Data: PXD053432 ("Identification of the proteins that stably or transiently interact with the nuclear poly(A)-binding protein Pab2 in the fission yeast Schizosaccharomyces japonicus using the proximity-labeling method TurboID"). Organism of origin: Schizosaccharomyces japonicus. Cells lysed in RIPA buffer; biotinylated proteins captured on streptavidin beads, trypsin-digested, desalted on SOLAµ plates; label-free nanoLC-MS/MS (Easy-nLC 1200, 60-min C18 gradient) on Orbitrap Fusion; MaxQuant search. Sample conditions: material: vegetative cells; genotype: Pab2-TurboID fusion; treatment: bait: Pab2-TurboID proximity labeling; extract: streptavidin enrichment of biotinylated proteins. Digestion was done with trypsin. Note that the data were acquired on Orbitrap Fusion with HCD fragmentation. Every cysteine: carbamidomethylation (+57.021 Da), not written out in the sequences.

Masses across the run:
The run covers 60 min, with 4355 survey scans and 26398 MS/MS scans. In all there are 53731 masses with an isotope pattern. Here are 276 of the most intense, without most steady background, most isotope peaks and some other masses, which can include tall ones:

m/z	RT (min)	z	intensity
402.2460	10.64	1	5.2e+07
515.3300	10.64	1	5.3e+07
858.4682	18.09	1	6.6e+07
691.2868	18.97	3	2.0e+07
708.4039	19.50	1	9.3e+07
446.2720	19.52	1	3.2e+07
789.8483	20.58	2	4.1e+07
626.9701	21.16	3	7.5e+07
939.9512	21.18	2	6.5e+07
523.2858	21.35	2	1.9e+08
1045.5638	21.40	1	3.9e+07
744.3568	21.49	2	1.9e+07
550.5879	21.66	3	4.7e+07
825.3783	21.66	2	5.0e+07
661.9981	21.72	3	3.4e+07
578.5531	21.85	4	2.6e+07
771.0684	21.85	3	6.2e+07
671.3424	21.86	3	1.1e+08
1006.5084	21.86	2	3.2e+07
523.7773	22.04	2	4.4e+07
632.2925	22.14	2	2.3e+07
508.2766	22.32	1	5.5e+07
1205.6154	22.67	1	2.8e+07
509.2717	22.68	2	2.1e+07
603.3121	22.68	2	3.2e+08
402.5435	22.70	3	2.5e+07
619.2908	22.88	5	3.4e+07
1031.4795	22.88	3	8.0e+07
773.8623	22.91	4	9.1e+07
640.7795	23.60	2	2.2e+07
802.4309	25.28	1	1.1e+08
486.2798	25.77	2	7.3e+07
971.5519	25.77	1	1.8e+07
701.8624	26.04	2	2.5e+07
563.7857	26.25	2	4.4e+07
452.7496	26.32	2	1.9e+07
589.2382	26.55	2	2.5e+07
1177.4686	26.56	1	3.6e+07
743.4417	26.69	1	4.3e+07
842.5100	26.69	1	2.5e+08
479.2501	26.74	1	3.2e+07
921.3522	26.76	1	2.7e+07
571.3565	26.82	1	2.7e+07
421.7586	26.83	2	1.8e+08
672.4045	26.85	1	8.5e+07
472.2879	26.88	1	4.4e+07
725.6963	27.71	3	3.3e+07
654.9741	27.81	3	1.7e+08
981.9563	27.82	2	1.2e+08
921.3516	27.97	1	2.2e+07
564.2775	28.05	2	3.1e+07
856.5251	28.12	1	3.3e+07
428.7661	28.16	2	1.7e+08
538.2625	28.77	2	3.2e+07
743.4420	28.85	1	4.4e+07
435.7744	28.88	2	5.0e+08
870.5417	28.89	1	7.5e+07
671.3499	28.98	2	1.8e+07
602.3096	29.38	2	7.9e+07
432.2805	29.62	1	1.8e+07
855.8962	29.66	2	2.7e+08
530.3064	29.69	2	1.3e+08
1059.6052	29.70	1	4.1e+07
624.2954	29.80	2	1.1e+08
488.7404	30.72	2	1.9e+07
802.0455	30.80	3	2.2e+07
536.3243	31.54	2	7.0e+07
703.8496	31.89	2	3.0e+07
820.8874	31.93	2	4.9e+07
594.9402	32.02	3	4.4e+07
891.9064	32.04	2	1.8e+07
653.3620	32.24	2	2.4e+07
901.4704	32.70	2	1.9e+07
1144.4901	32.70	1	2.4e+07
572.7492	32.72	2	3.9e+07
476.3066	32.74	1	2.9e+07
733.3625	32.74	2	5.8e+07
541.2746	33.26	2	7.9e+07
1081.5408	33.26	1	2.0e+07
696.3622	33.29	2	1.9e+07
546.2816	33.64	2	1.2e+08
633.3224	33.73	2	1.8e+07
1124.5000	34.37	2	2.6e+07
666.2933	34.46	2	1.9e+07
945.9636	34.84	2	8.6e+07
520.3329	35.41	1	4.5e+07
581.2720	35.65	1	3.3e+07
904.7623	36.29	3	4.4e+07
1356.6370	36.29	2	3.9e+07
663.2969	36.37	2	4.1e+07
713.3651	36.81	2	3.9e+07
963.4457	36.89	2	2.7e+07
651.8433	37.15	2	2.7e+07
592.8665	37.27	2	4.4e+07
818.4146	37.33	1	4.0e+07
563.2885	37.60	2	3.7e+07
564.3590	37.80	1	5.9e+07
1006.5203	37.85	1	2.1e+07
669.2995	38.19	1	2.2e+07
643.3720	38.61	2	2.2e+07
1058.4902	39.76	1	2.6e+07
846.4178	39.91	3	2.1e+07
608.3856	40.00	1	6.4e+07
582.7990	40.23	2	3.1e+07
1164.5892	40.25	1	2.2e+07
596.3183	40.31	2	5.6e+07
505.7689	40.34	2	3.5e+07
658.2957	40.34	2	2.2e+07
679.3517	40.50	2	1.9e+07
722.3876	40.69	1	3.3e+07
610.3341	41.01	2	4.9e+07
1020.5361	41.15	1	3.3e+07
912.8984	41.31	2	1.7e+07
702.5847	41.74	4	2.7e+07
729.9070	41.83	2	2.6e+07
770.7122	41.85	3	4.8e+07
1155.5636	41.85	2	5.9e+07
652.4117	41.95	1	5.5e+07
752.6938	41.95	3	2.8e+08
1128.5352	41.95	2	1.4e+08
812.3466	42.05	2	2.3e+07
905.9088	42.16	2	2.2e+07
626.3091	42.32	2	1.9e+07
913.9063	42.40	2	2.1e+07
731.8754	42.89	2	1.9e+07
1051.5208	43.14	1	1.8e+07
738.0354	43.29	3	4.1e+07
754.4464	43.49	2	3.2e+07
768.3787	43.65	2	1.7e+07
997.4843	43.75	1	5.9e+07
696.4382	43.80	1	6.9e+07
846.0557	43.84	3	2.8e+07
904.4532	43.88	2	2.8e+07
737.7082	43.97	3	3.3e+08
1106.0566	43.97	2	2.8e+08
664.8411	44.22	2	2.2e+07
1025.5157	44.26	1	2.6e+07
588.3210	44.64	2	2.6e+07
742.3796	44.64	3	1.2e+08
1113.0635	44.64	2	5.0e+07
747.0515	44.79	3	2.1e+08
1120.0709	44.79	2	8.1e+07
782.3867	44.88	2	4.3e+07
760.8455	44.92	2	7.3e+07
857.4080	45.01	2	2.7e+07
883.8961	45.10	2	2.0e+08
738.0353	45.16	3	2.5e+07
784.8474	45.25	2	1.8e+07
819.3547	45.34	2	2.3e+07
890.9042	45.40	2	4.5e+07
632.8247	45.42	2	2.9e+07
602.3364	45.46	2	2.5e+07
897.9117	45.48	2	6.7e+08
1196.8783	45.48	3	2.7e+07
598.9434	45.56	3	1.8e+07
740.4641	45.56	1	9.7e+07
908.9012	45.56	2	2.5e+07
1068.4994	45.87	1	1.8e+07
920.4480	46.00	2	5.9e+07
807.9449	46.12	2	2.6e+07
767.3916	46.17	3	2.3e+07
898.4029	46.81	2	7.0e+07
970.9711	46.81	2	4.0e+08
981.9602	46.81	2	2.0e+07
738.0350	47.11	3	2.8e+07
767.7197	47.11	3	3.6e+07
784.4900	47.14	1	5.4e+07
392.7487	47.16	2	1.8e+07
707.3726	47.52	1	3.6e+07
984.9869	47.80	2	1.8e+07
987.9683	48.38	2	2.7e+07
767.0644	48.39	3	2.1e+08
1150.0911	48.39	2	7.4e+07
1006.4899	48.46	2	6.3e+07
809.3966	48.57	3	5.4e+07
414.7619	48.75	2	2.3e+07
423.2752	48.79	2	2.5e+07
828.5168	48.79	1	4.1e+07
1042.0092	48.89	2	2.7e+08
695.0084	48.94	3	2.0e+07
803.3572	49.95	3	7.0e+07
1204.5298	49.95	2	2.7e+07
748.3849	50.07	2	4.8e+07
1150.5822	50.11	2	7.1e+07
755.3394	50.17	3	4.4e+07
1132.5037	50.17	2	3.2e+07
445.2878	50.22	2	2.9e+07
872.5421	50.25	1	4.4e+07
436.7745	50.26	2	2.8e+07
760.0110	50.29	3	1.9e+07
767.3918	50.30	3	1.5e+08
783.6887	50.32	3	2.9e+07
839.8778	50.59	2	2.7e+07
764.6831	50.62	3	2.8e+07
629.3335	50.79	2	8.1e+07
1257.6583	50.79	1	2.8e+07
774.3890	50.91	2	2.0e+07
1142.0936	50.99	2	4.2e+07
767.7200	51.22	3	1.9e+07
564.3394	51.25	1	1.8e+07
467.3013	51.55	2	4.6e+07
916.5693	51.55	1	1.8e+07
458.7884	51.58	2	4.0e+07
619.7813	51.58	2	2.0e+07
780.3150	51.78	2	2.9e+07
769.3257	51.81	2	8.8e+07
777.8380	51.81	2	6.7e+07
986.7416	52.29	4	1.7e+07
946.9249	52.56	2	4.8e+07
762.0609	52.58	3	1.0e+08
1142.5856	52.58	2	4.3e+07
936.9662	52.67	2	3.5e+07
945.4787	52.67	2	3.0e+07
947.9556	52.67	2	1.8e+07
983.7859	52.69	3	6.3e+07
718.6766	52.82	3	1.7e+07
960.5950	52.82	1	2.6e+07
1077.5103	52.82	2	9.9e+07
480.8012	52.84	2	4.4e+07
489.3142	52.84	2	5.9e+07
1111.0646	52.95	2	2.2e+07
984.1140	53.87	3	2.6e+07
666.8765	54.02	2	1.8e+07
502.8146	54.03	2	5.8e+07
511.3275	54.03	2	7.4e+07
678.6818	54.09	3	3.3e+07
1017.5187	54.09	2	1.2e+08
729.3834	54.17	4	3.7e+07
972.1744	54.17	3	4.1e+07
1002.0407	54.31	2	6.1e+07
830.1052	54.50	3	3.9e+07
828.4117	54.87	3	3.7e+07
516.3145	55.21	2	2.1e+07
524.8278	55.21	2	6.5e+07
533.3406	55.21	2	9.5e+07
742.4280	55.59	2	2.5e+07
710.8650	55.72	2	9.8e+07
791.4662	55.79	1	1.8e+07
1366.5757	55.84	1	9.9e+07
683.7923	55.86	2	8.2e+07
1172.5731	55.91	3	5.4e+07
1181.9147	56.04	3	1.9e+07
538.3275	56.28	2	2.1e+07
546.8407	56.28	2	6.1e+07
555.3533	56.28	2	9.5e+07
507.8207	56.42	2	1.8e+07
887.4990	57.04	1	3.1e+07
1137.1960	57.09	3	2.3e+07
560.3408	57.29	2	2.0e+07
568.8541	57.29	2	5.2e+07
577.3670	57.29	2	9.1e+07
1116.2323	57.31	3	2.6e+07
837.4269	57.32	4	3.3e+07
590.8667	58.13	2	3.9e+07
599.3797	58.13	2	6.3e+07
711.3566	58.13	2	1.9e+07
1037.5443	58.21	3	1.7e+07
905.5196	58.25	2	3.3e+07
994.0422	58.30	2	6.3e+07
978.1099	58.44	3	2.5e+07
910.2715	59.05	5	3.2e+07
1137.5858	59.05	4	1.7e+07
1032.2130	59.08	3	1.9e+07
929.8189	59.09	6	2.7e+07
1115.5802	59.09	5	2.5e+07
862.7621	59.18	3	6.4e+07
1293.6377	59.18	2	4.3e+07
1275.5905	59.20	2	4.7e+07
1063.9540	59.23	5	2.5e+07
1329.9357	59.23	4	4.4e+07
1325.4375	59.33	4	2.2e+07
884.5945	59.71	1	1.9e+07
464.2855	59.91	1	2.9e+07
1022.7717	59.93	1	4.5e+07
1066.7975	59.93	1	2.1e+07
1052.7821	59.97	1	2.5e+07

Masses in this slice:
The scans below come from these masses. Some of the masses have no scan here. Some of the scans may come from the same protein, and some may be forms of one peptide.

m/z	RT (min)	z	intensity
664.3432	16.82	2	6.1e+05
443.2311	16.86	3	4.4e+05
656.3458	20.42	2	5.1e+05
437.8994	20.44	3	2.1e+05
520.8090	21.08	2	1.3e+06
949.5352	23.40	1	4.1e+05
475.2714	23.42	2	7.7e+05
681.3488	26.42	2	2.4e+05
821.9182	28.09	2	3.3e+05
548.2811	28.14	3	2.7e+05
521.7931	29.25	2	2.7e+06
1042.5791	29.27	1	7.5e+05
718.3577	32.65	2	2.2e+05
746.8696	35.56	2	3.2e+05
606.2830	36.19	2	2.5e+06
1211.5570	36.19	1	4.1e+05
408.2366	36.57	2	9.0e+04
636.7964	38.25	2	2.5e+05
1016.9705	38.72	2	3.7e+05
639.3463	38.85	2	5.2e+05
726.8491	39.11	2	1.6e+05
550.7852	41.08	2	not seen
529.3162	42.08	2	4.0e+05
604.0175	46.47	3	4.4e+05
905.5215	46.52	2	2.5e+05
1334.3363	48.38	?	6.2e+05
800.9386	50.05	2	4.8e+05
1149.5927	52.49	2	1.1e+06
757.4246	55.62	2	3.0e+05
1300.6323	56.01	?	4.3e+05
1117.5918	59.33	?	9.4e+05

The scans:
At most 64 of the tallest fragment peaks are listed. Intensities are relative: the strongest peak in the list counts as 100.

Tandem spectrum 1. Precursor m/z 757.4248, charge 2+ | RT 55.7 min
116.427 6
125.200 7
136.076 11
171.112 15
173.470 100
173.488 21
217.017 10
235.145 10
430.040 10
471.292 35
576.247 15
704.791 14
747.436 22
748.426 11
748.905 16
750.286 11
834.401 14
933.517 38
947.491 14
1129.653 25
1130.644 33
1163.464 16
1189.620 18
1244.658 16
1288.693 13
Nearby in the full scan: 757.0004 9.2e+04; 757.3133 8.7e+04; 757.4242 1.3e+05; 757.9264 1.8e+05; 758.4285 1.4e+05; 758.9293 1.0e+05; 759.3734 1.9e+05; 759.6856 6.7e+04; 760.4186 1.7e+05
Marked peaks: imm. Y (136.076), b2 (171.112), y5 (471.292), y7 (747.436), precursor-H2O(2+) (748.426), precursor-NH3(2+) (748.905), y8 (933.517), y10 (1129.653), y11 (1244.658)
Best hit: VAVDPVWYLPGVAK
Certainty: 90%
Source protein: GTP cyclohydrolase II (urg1, B6K7J7)

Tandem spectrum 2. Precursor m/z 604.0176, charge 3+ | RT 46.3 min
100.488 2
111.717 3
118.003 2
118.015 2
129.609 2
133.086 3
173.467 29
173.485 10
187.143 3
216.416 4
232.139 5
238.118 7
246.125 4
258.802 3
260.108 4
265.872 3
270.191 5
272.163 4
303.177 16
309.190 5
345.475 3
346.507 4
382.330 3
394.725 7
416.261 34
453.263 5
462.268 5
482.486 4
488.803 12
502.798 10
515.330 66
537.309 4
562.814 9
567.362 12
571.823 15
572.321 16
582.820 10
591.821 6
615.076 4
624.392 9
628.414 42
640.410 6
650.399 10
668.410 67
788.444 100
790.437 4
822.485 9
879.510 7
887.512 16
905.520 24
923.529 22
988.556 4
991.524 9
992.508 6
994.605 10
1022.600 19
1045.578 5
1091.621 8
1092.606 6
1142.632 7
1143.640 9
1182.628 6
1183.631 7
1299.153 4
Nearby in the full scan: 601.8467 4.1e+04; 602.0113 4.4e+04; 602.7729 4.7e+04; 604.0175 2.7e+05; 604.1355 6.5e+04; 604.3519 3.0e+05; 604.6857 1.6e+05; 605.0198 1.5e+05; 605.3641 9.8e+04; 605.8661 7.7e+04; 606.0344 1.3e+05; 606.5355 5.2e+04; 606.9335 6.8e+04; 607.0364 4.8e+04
Marked peaks: y2 (232.139), int VC (260.108), b2 (270.191), y3 (303.177), y7(2+) (394.725), y4 (416.261), b9-H2O(2+) (453.263), b9(2+) (462.268), b10-H2O(2+) (502.798), y5 (515.330), y11-H2O(2+) (562.814), b5 (567.362), y11(2+) (571.823), y11(2+) 13C (572.321), b11-H2O(2+) (582.820), b11(2+) (591.821), y6 (628.414), a6 (640.410), b6-H2O (650.399), b6 (668.410), y7 (788.444), b8 (822.485), y8 (887.512), b9-H2O (905.520), b9 (923.529), y9 (988.556), a10 (994.605), b10 (1022.600), y10 (1045.578), y11 (1142.632), y11 13C (1143.640), b11 (1182.628), b11 13C (1183.631)
Best hit: LRPSLTPGTVCIVLAGR
Certainty: 99%
Source protein: 60S ribosomal protein L6 (rpl6, B6K4V2)

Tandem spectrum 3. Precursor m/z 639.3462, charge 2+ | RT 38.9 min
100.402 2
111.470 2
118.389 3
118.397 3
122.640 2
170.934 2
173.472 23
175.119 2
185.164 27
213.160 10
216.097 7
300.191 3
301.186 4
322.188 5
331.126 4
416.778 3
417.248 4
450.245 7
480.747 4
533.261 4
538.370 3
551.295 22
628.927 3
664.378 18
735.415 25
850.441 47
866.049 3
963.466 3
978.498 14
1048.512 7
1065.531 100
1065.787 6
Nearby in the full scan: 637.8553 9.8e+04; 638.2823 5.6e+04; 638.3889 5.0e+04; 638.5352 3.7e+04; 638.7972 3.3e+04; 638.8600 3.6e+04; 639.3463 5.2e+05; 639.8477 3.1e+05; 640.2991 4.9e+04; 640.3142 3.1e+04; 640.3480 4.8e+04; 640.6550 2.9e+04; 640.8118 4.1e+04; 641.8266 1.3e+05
Marked peaks: y1 (175.119), a2 (185.164), b2 (213.160), int SQ (216.097), b3 (300.191), y2 (322.188), int SQD (331.126), y3 (450.245), y8-H2O(2+) (480.747), y4 (551.295), y5 (664.378), y6 (735.415), y7 (850.441), y8 (978.498), y9-NH3 (1048.512), y9 (1065.531)
Best hit: VISQDALTQFR
Certainty: 99%
Source protein: Nucleolar GTP-binding protein 2 (nog2, B6JXT0)

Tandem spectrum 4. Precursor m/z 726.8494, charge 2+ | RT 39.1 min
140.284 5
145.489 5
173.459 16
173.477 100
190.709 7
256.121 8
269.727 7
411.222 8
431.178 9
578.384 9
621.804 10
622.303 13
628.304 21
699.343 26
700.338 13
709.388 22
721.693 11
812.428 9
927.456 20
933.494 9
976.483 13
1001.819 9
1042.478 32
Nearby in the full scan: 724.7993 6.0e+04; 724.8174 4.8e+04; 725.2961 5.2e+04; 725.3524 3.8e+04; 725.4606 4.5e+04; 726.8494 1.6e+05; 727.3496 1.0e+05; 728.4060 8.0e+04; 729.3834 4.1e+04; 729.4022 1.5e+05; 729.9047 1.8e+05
Marked peaks: int TVDD (431.178), y11(2+) (621.804), y11(2+) 13C (622.303), y5 (628.304), y6 (699.343), y7 (812.428), y8 (927.456), y9 (1042.478)
Best hit: [-17.0265]-QVTVDDLACVHGR
Certainty: 99%
Source protein: GTP cyclohydrolase II (urg1, B6K7J7)

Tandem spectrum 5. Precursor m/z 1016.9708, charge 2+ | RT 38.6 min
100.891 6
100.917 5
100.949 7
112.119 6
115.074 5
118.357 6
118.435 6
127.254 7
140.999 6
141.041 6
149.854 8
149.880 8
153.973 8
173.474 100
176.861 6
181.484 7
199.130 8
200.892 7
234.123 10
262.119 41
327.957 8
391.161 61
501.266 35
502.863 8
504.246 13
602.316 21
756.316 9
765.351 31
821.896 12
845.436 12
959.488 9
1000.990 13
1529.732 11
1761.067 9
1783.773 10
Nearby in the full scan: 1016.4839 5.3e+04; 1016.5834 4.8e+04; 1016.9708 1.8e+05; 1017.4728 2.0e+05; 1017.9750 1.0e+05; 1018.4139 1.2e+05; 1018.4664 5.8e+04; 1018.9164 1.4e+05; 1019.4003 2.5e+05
Marked peaks: a2 (234.123), b2 (262.119), b3 (391.161), y4 (501.266), b4 (504.246), y5 (602.316), y14(2+) (765.351), y15(2+) (821.896), y8 (845.436)
Best hit: NFELPAEEEEATATPEQK
Certainty: 90%
Source protein: leucine--tRNA ligase (lrs1, B6JZH5)

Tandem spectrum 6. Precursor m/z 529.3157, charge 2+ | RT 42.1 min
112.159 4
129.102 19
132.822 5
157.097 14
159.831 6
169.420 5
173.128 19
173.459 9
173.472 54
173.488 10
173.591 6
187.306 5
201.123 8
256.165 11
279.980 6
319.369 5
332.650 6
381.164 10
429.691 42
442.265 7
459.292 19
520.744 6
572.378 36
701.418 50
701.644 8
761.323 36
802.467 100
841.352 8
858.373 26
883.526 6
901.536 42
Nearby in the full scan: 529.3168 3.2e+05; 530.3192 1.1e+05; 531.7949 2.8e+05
Marked peaks: a2 (129.102), b2 (157.097), int VT-CO (173.128), int VT (201.123), b3 (256.165), y4-NH3 (442.265), y4 (459.292), y5 (572.378), y6 (701.418), y7 (802.467), y8-H2O (883.526), y8 (901.536)
Best hit: GVVTELAQLK
Certainty: 99%
Source protein: leucine--tRNA ligase (lrs1, B6JZH5)

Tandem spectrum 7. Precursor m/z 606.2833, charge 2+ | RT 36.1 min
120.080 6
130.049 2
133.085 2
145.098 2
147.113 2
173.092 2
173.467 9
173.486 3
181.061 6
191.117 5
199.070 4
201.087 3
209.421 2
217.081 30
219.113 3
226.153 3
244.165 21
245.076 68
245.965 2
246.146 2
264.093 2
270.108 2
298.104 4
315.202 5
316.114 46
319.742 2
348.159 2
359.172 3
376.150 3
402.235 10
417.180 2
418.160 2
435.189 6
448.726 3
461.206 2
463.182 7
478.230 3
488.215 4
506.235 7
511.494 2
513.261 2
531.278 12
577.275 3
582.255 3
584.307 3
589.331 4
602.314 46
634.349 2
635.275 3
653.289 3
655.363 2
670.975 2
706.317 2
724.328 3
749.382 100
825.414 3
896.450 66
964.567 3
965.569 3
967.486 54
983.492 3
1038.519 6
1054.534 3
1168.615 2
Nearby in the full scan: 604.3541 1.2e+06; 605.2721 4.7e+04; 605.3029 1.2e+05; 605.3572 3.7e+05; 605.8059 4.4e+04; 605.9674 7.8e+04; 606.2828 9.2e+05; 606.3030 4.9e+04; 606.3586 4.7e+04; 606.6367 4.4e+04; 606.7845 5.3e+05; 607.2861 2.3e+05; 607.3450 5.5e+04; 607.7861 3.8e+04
Marked peaks: imm. F (120.080), y1 (147.113), int EA-CO (173.092), int AF-CO (191.117), int EA (201.087), a2 (217.081), int AF (219.113), y2-H2O (226.153), y2 (244.165), b2 (245.076), b3-H2O (298.104), y3 (315.202), b3 (316.114), y4 (402.235), a4 (435.189), y8(2+) (448.726), b4 (463.182), y5-H2O (513.261), y5 (531.278), y6-H2O (584.307), y6 (602.314), y7 (749.382), y8 (896.450), y9 (967.486)
Best hit: DEAFFAESAPK
Certainty: 99%
Source protein: 60S ribosomal protein L6 (rpl6, B6K4V2)

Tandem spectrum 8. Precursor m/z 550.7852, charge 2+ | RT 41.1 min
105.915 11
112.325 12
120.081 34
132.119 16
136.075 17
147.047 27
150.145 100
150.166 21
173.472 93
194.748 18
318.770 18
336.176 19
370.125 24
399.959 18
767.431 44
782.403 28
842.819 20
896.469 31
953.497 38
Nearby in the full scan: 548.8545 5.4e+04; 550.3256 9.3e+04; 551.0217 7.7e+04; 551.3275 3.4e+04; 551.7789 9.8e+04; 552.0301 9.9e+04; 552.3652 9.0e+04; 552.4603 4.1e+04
Marked peaks: imm. F (120.081), imm. Y (136.075), y7 (767.431), y8 (896.469), y9 (953.497)
Best hit: FGEGYSSLLK
Certainty: 90%
Source protein: Phosphoglycerate mutase family protein (SJAG_00685, B6JWB1)

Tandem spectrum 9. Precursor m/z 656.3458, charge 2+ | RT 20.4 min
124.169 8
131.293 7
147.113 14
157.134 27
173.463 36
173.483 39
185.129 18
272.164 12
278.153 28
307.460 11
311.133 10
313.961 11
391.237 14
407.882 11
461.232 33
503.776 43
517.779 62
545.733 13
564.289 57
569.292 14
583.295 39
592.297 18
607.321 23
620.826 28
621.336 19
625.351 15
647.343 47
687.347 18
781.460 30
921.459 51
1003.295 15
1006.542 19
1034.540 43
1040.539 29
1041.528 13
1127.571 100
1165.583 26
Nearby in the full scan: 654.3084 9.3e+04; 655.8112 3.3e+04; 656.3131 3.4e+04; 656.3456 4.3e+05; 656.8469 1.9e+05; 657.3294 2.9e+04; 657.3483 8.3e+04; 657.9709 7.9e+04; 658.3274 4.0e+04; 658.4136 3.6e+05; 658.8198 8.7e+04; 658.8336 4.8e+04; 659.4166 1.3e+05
Marked peaks: y1 (147.113), a2 (157.134), b2 (185.129), b3 (272.164), y2 (278.153), y3 (391.237), b9(2+) (461.232), b10(2+) (517.779), y10(2+) (564.289), b11(2+) (583.295), y11(2+) (620.826), y5 (625.351), precursor-H2O(2+) (647.343), b7 (687.347), y6 (781.460), b9 (921.459), a10 (1006.542), b10 (1034.540), y9 (1040.539), y10 (1127.571), b11 (1165.583)
Best hit: ALSSGDRPHLMK
Certainty: 99%
Source protein: 60S ribosomal protein L6 (rpl6, B6K4V2)

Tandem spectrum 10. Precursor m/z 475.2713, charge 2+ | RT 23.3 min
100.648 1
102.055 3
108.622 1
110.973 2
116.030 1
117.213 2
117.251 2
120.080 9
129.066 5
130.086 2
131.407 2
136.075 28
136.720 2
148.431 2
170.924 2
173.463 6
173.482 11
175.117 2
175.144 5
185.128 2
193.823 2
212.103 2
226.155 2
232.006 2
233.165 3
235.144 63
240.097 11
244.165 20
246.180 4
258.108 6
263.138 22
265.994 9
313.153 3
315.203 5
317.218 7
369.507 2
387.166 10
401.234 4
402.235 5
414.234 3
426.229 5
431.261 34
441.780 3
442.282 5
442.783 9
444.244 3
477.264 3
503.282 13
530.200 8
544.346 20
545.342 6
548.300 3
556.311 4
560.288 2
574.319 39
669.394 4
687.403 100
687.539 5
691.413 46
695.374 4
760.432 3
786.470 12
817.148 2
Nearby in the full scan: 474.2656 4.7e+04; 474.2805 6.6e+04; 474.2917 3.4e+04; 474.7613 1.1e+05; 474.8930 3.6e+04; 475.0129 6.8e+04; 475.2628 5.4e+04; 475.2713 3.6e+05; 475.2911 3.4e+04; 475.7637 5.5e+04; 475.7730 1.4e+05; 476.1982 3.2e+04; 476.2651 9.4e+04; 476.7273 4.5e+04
Marked peaks: y1-NH3 (130.086), imm. Y (136.075), int IA (185.128), y2-H2O (226.155), a2 (235.144), y2 (244.165), b2 (263.138), y3 (315.203), y4 (402.235), y5 (503.282), y6-H2O (556.311), y6 (574.319), y7-H2O (669.394), y7 (687.403), y8 (786.470)
Best hit: YVIATSAPK
Certainty: 99%
Source protein: 60S ribosomal protein L6 (rpl6, B6K4V2)

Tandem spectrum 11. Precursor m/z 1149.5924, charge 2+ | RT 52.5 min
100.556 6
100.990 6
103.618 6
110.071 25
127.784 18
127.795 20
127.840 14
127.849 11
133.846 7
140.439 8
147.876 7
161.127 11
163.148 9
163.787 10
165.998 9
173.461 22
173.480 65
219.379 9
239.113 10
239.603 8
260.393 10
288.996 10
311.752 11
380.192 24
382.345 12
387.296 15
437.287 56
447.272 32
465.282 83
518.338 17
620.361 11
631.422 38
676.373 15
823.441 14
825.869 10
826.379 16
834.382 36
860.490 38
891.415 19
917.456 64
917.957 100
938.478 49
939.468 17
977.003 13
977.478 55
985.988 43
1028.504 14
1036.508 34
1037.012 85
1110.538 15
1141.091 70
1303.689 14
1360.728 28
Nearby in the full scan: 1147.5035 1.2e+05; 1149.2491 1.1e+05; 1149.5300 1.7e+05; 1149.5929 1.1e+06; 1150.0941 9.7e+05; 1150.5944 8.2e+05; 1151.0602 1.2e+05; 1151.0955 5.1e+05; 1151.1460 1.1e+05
Marked peaks: none made
Best hit: no confident match

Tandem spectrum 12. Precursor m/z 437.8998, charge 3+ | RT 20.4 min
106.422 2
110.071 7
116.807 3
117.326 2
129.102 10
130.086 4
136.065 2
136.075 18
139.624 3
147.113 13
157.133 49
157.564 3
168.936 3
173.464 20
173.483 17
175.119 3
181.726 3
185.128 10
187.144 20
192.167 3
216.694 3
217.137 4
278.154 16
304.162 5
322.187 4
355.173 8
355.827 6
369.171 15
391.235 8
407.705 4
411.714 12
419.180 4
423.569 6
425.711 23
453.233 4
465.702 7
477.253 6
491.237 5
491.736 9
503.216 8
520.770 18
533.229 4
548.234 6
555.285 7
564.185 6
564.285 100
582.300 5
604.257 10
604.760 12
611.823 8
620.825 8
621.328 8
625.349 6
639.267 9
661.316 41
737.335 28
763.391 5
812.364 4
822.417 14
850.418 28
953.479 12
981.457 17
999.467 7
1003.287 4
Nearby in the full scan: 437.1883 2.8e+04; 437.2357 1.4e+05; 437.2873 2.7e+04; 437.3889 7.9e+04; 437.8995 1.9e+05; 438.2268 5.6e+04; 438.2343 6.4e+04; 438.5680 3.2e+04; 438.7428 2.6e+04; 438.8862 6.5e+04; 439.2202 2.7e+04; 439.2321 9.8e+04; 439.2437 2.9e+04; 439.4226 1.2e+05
The same neutral mass as scan 9, at another charge and at about the same time. Shared peaks include that scan's b2, y1, y2, y3, y5, y10(2+) and y11(2+).
Marked peaks: imm. H (110.071), y1-H2O (129.102), y1-NH3 (130.086), y1 (147.113), a2 (157.133), b2 (185.128), y2 (278.154), y3 (391.235), y8(2+) (477.253), y9(2+) (520.770), y10-H2O(2+) (555.285), y10(2+) (564.285), y11-H2O(2+) (611.823), y11(2+) (620.825), y11(2+) 13C (621.328), y5 (625.349)
Best hit: ALSSGDRPHLMK
Certainty: 99%
Source protein: 60S ribosomal protein L6 (rpl6, B6K4V2)

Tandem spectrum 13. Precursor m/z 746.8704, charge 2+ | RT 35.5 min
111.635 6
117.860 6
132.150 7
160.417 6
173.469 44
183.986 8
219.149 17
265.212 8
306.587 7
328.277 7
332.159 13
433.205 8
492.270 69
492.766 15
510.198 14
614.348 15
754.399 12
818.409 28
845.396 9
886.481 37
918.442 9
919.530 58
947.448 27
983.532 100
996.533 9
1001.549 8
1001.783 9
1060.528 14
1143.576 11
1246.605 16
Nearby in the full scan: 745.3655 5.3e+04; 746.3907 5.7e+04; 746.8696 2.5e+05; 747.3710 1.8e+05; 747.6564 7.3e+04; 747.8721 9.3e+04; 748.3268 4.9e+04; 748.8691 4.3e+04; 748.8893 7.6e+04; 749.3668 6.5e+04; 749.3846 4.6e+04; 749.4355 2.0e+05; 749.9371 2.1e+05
Marked peaks: a2 (219.149), b4 (433.205), y6 (614.348), y8 (818.409), y9 (947.448), y10-CH4SO (996.533), y10 (1060.528), y12 (1246.605)
Best hit: VFGELEGM[+15.9949]PVAEAK
Certainty: 90%
Source protein: Phosphoglycerate mutase family protein (SJAG_00685, B6JWB1)

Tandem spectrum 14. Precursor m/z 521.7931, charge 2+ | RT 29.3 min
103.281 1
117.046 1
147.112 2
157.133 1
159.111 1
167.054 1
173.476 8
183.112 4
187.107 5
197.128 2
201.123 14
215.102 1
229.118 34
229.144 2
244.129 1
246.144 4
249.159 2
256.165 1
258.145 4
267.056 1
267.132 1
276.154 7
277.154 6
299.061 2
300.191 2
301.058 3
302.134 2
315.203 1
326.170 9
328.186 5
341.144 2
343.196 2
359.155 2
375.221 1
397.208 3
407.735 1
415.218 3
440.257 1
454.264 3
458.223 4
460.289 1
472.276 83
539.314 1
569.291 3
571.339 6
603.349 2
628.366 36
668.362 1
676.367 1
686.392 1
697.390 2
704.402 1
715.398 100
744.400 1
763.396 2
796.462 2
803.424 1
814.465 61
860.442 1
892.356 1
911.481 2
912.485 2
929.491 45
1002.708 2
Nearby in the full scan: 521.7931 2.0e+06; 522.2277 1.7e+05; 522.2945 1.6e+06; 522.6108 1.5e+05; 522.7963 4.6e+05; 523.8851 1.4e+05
Marked peaks: y1 (147.112), int VS-CO (159.111), int VS (187.107), int VP (197.128), a2 (201.123), int DV (215.102), b2 (229.118), int VSG (244.129), y2-H2O (258.145), y2 (276.154), a3 (300.191), int DVS (302.134), int PVE (326.170), b3 (328.186), int VSGV (343.196), int DVSG (359.155), y3 (375.221), b4-H2O (397.208), y8(2+) (407.735), b4 (415.218), y4-H2O (454.264), y4 (472.276), y5 (571.339), y6 (628.366), b7 (668.362), y7-H2O (697.390), y7 (715.398), y8-H2O (796.462), y8 (814.465), y9-H2O (911.481), y9-H2O 13C (912.485), y9 (929.491)
Best hit: IDVSGVPVEK
Certainty: 99%
Source protein: 60S ribosomal protein L6 (rpl6, B6K4V2)

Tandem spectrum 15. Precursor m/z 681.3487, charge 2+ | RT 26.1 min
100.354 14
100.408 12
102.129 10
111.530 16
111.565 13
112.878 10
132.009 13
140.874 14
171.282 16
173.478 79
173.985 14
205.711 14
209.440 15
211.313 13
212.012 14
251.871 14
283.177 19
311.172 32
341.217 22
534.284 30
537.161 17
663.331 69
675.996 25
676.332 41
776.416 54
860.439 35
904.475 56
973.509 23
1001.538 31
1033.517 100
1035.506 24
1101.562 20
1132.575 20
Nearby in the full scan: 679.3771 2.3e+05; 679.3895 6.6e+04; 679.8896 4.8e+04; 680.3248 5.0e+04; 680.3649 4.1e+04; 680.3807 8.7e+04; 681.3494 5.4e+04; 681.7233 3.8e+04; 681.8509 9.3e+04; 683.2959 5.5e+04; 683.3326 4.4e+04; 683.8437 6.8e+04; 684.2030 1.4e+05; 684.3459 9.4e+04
Marked peaks: b4-H2O (311.172), y5 (534.284), y6 (663.331), y7 (776.416), y8 (904.475), y9 (1033.517), y10 (1132.575)
Best hit: GATVEQLESQTAK
Certainty: 99%
Source protein: leucine--tRNA ligase (lrs1, B6JZH5)

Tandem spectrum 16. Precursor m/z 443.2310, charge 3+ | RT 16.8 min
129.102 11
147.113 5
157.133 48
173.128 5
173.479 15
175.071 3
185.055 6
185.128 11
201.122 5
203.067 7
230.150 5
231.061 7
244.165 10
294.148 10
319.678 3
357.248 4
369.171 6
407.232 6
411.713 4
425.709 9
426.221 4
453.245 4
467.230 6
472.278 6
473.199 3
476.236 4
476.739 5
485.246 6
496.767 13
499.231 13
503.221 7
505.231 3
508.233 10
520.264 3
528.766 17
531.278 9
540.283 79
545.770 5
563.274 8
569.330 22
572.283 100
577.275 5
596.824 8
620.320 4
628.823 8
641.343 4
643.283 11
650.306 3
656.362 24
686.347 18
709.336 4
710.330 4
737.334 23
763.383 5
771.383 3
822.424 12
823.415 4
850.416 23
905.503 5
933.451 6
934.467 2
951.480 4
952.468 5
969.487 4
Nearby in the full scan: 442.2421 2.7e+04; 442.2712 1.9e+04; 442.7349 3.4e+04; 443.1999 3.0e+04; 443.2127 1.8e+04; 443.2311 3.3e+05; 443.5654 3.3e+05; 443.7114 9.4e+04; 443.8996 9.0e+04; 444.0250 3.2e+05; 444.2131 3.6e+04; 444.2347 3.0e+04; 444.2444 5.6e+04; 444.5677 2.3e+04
Relative to scan 12, this peptide measures about 15.99 Da heavier. Shared peaks include scan 12's b2 and y1. Moved by the same mass, divided by the ion's charge: that scan's y2 to 294.148, y3 to 407.232, y5 to 641.343, y8(2+) to 485.246, y9(2+) to 528.766.
Marked peaks: y1-H2O (129.102), y1 (147.113), a2 (157.133), b2 (185.128), y2-CH4SO (230.150), a3 (244.165), y2 (294.148), y3 (407.232), y8-NH3(2+) (476.739), y8(2+) (485.246), y9-CH4SO(2+) (496.767), y9(2+) (528.766), y10-CH4SO(2+) (540.283), y10-H2O(2+) (563.274), y10(2+) (572.283), y11-CH4SO(2+) (596.824), y11(2+) (628.823), y5 (641.343), y8-H2O (951.480), y8-NH3 (952.468), y8 (969.487)
Best hit: ALSSGDRPHLM[+15.9949]K
Certainty: 99%
Source protein: 60S ribosomal protein L6 (rpl6, B6K4V2)

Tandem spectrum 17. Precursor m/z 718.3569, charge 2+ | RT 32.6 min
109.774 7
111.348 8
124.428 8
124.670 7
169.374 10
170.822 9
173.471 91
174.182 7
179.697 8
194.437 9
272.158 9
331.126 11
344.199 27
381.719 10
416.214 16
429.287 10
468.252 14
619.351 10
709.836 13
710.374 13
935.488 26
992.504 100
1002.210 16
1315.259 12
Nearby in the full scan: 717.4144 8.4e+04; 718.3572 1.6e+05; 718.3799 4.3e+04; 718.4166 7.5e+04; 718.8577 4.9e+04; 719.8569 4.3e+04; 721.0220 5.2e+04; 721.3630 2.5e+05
Marked peaks: b4 (331.126), y8(2+) (468.252), precursor-NH3(2+) (709.836), y6 (710.374), y8 (935.488), y9 (992.504)
Best hit: SGEGIGPQEYTGIK
Certainty: 90%
Source protein: leucine--tRNA ligase (lrs1, B6JZH5)

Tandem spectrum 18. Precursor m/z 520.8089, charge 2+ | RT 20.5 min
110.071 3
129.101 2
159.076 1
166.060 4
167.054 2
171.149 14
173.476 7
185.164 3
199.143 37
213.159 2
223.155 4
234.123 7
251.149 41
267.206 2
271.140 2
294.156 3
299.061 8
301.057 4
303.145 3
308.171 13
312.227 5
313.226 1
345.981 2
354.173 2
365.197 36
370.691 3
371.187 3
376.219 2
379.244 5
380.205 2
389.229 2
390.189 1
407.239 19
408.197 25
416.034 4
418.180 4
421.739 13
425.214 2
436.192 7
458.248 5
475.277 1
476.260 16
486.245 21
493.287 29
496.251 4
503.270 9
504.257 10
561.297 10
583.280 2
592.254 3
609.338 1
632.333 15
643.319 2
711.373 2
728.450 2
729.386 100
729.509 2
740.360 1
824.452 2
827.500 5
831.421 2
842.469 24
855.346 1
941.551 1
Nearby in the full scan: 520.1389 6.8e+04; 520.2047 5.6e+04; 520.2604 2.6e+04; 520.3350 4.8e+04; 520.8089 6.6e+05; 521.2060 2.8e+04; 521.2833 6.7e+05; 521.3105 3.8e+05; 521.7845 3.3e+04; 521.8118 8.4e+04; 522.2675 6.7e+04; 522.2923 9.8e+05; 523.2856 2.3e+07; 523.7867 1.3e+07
Marked peaks: y1-H2O (129.101), int AS (159.076), a2 (171.149), int VL-CO (185.164), b2 (199.143), int VL (213.159), int QAA (271.140), b3 (312.227), y8(2+) (365.197), y4 (376.219), y9(2+) (421.739), int PAGQA (425.214), int PAGQAA (496.251), y6 (561.297), y7 (632.333), y8-H2O (711.373), y8 (729.386), y9-H2O (824.452), y9 (842.469)
Best hit: VVLPAGQAASK
Certainty: 99%
Source protein: 60S ribosomal protein L6 (rpl6, B6K4V2)

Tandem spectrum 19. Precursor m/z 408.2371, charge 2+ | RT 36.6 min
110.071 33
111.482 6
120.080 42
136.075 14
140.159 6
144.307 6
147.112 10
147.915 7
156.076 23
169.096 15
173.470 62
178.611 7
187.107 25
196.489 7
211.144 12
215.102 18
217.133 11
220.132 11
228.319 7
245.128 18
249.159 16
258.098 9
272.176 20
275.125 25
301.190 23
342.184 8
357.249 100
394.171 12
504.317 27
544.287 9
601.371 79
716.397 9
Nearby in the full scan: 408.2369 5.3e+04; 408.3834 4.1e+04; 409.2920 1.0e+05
Marked peaks: imm. F (120.080), y1 (147.112), a2 (187.107), int PL (211.144), b2 (215.102), int PF-CO (217.133), int PF (245.128), y5(2+) (301.190), y3 (357.249), y4 (504.317), y5 (601.371), y6 (716.397)
Best hit: VDPFPLK
Certainty: 98%
Source protein: GTP cyclohydrolase II (urg1, B6K7J7)

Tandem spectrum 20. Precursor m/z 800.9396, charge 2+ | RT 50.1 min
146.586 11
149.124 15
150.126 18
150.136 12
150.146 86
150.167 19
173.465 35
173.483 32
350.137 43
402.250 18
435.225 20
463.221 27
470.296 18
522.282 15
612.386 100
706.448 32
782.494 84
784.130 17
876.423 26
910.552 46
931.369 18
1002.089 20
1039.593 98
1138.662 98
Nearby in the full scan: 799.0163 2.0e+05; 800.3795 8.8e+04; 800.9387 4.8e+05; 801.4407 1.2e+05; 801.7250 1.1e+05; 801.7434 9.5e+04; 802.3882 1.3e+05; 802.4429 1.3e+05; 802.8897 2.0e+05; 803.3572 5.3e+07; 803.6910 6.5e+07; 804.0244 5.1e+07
Marked peaks: b3 (350.137), y3 (402.250), a4 (435.225), b4 (463.221), y5 (612.386), y7 (782.494), b8 (876.423), y8 (910.552), y9 (1039.593), y10 (1138.662)
Best hit: YDAIVEQGIPILNR
Certainty: 99%
Source protein: GTP cyclohydrolase II (urg1, B6K7J7)

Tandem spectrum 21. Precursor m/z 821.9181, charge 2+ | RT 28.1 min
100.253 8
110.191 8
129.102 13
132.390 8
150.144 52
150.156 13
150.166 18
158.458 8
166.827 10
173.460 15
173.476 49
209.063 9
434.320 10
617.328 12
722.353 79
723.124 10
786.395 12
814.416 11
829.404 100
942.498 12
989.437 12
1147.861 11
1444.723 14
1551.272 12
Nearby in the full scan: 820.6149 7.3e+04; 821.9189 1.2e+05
Marked peaks: y5 (617.328), y13(2+) (722.353), y14(2+) (786.395), b8 (814.416), y7 (829.404), y8 (942.498)
Best hit: AKPTDSTIPDEALER
Certainty: 90%
Source protein: leucine--tRNA ligase (lrs1, B6JZH5)

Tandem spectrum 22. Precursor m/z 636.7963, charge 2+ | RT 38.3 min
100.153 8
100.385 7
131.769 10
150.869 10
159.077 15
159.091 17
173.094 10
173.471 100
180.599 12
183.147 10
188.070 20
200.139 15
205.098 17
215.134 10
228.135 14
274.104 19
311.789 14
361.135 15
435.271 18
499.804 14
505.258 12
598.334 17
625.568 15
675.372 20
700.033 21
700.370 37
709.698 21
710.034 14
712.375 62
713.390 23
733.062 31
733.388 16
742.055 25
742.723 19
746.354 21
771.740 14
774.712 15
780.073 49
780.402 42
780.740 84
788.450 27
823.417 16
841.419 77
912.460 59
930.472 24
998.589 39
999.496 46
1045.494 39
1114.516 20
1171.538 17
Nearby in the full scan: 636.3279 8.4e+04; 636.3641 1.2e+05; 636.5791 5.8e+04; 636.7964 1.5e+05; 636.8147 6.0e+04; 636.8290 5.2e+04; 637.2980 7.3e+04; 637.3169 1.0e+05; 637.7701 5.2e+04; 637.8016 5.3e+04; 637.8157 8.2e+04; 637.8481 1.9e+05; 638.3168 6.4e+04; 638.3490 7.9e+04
Marked peaks: b2 (159.077), b3 (274.104), b4 (361.135), y3 (435.271), y4 (598.334), y5 (712.375), y6-H2O (823.417), y6 (841.419), y7 (912.460), y8 (999.496), y9 (1114.516), y10 (1171.538)
Best hit: TGDSAENYFLR
Certainty: 99%
Source protein: GTP cyclohydrolase II (urg1, B6K7J7)

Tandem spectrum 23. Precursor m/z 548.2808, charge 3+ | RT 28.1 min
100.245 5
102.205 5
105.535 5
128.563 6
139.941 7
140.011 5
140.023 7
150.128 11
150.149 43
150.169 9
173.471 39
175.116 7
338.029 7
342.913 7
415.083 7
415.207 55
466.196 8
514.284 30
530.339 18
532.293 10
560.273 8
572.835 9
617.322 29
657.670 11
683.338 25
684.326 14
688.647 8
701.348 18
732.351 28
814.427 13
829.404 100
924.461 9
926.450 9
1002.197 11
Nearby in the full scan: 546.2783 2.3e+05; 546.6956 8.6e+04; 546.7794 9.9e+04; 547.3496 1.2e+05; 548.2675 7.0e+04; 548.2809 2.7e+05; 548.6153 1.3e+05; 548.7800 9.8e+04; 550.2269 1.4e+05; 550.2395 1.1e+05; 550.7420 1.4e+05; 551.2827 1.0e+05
Same neutral mass as scan 21, in a different charge state and at about the same time. Recurring here: that scan's b8, y5 and y7.
Marked peaks: y1 (175.116), y7(2+) (415.207), y5 (617.322), b7-H2O (683.338), b7-NH3 (684.326), b7 (701.348), y6 (732.351), b8 (814.427), y7 (829.404), y8-H2O (924.461)
Best hit: AKPTDSTIPDEALER
Certainty: 90%
Source protein: leucine--tRNA ligase (lrs1, B6JZH5)

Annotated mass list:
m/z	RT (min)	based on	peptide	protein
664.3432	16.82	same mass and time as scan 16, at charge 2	ALSSGDRPHLM[+15.9949]K	rpl6
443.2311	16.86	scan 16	ALSSGDRPHLM[+15.9949]K	rpl6
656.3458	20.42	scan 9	ALSSGDRPHLMK	rpl6
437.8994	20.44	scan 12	ALSSGDRPHLMK	rpl6
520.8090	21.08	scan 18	VVLPAGQAASK	rpl6
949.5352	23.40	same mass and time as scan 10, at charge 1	YVIATSAPK	rpl6
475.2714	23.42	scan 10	YVIATSAPK	rpl6
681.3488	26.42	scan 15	GATVEQLESQTAK	lrs1
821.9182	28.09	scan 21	AKPTDSTIPDEALER	lrs1
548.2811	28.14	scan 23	AKPTDSTIPDEALER	lrs1
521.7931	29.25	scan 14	IDVSGVPVEK	rpl6
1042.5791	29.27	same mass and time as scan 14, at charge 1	IDVSGVPVEK	rpl6
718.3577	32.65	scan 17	SGEGIGPQEYTGIK	lrs1
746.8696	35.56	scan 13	VFGELEGM[+15.9949]PVAEAK	Phosphoglycerate mutase family protein (B6JWB1)
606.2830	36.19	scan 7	DEAFFAESAPK	rpl6
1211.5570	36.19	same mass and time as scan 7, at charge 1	DEAFFAESAPK	rpl6
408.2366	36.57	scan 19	VDPFPLK	urg1
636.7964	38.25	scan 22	TGDSAENYFLR	urg1
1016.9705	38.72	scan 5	NFELPAEEEEATATPEQK	lrs1
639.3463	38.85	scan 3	VISQDALTQFR	nog2
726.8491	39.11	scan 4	[-17.0265]-QVTVDDLACVHGR	urg1
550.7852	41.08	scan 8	FGEGYSSLLK	Phosphoglycerate mutase family protein (B6JWB1)
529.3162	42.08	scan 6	GVVTELAQLK	lrs1
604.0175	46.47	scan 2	LRPSLTPGTVCIVLAGR	rpl6
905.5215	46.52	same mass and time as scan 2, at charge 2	LRPSLTPGTVCIVLAGR	rpl6
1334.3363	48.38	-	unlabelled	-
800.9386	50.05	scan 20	YDAIVEQGIPILNR	urg1
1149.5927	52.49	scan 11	unlabelled	-
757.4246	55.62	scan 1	VAVDPVWYLPGVAK	urg1
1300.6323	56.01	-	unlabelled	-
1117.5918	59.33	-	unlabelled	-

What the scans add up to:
- Scans 1, 4, 19, 20 and 22: 5 peptides of GTP cyclohydrolase II (urg1, B6K7J7). These scans cover residues 49-55, 199-212, 339-349, 388-401 and 430-442 of its 445 residues.
- Scans 2, 7, 9, 10, 12, 14, 16 and 18: 6 peptides of 60S ribosomal protein L6 (rpl6, B6K4V2). These scans cover residues 16-26, 48-64, 100-118, 136-146 and 183-194 of its 195 residues.
- Scans 5, 6, 15, 17, 21 and 23: 5 peptides of leucine--tRNA ligase (lrs1, B6JZH5). These scans cover residues 5-17, 135-152, 279-292, 374-383 and 668-682 of its 1112 residues.
- Scans 8 and 13: 2 peptides of Phosphoglycerate mutase family protein (SJAG_00685, B6JWB1). These scans cover residues 84-97 and 108-117 of its 210 residues.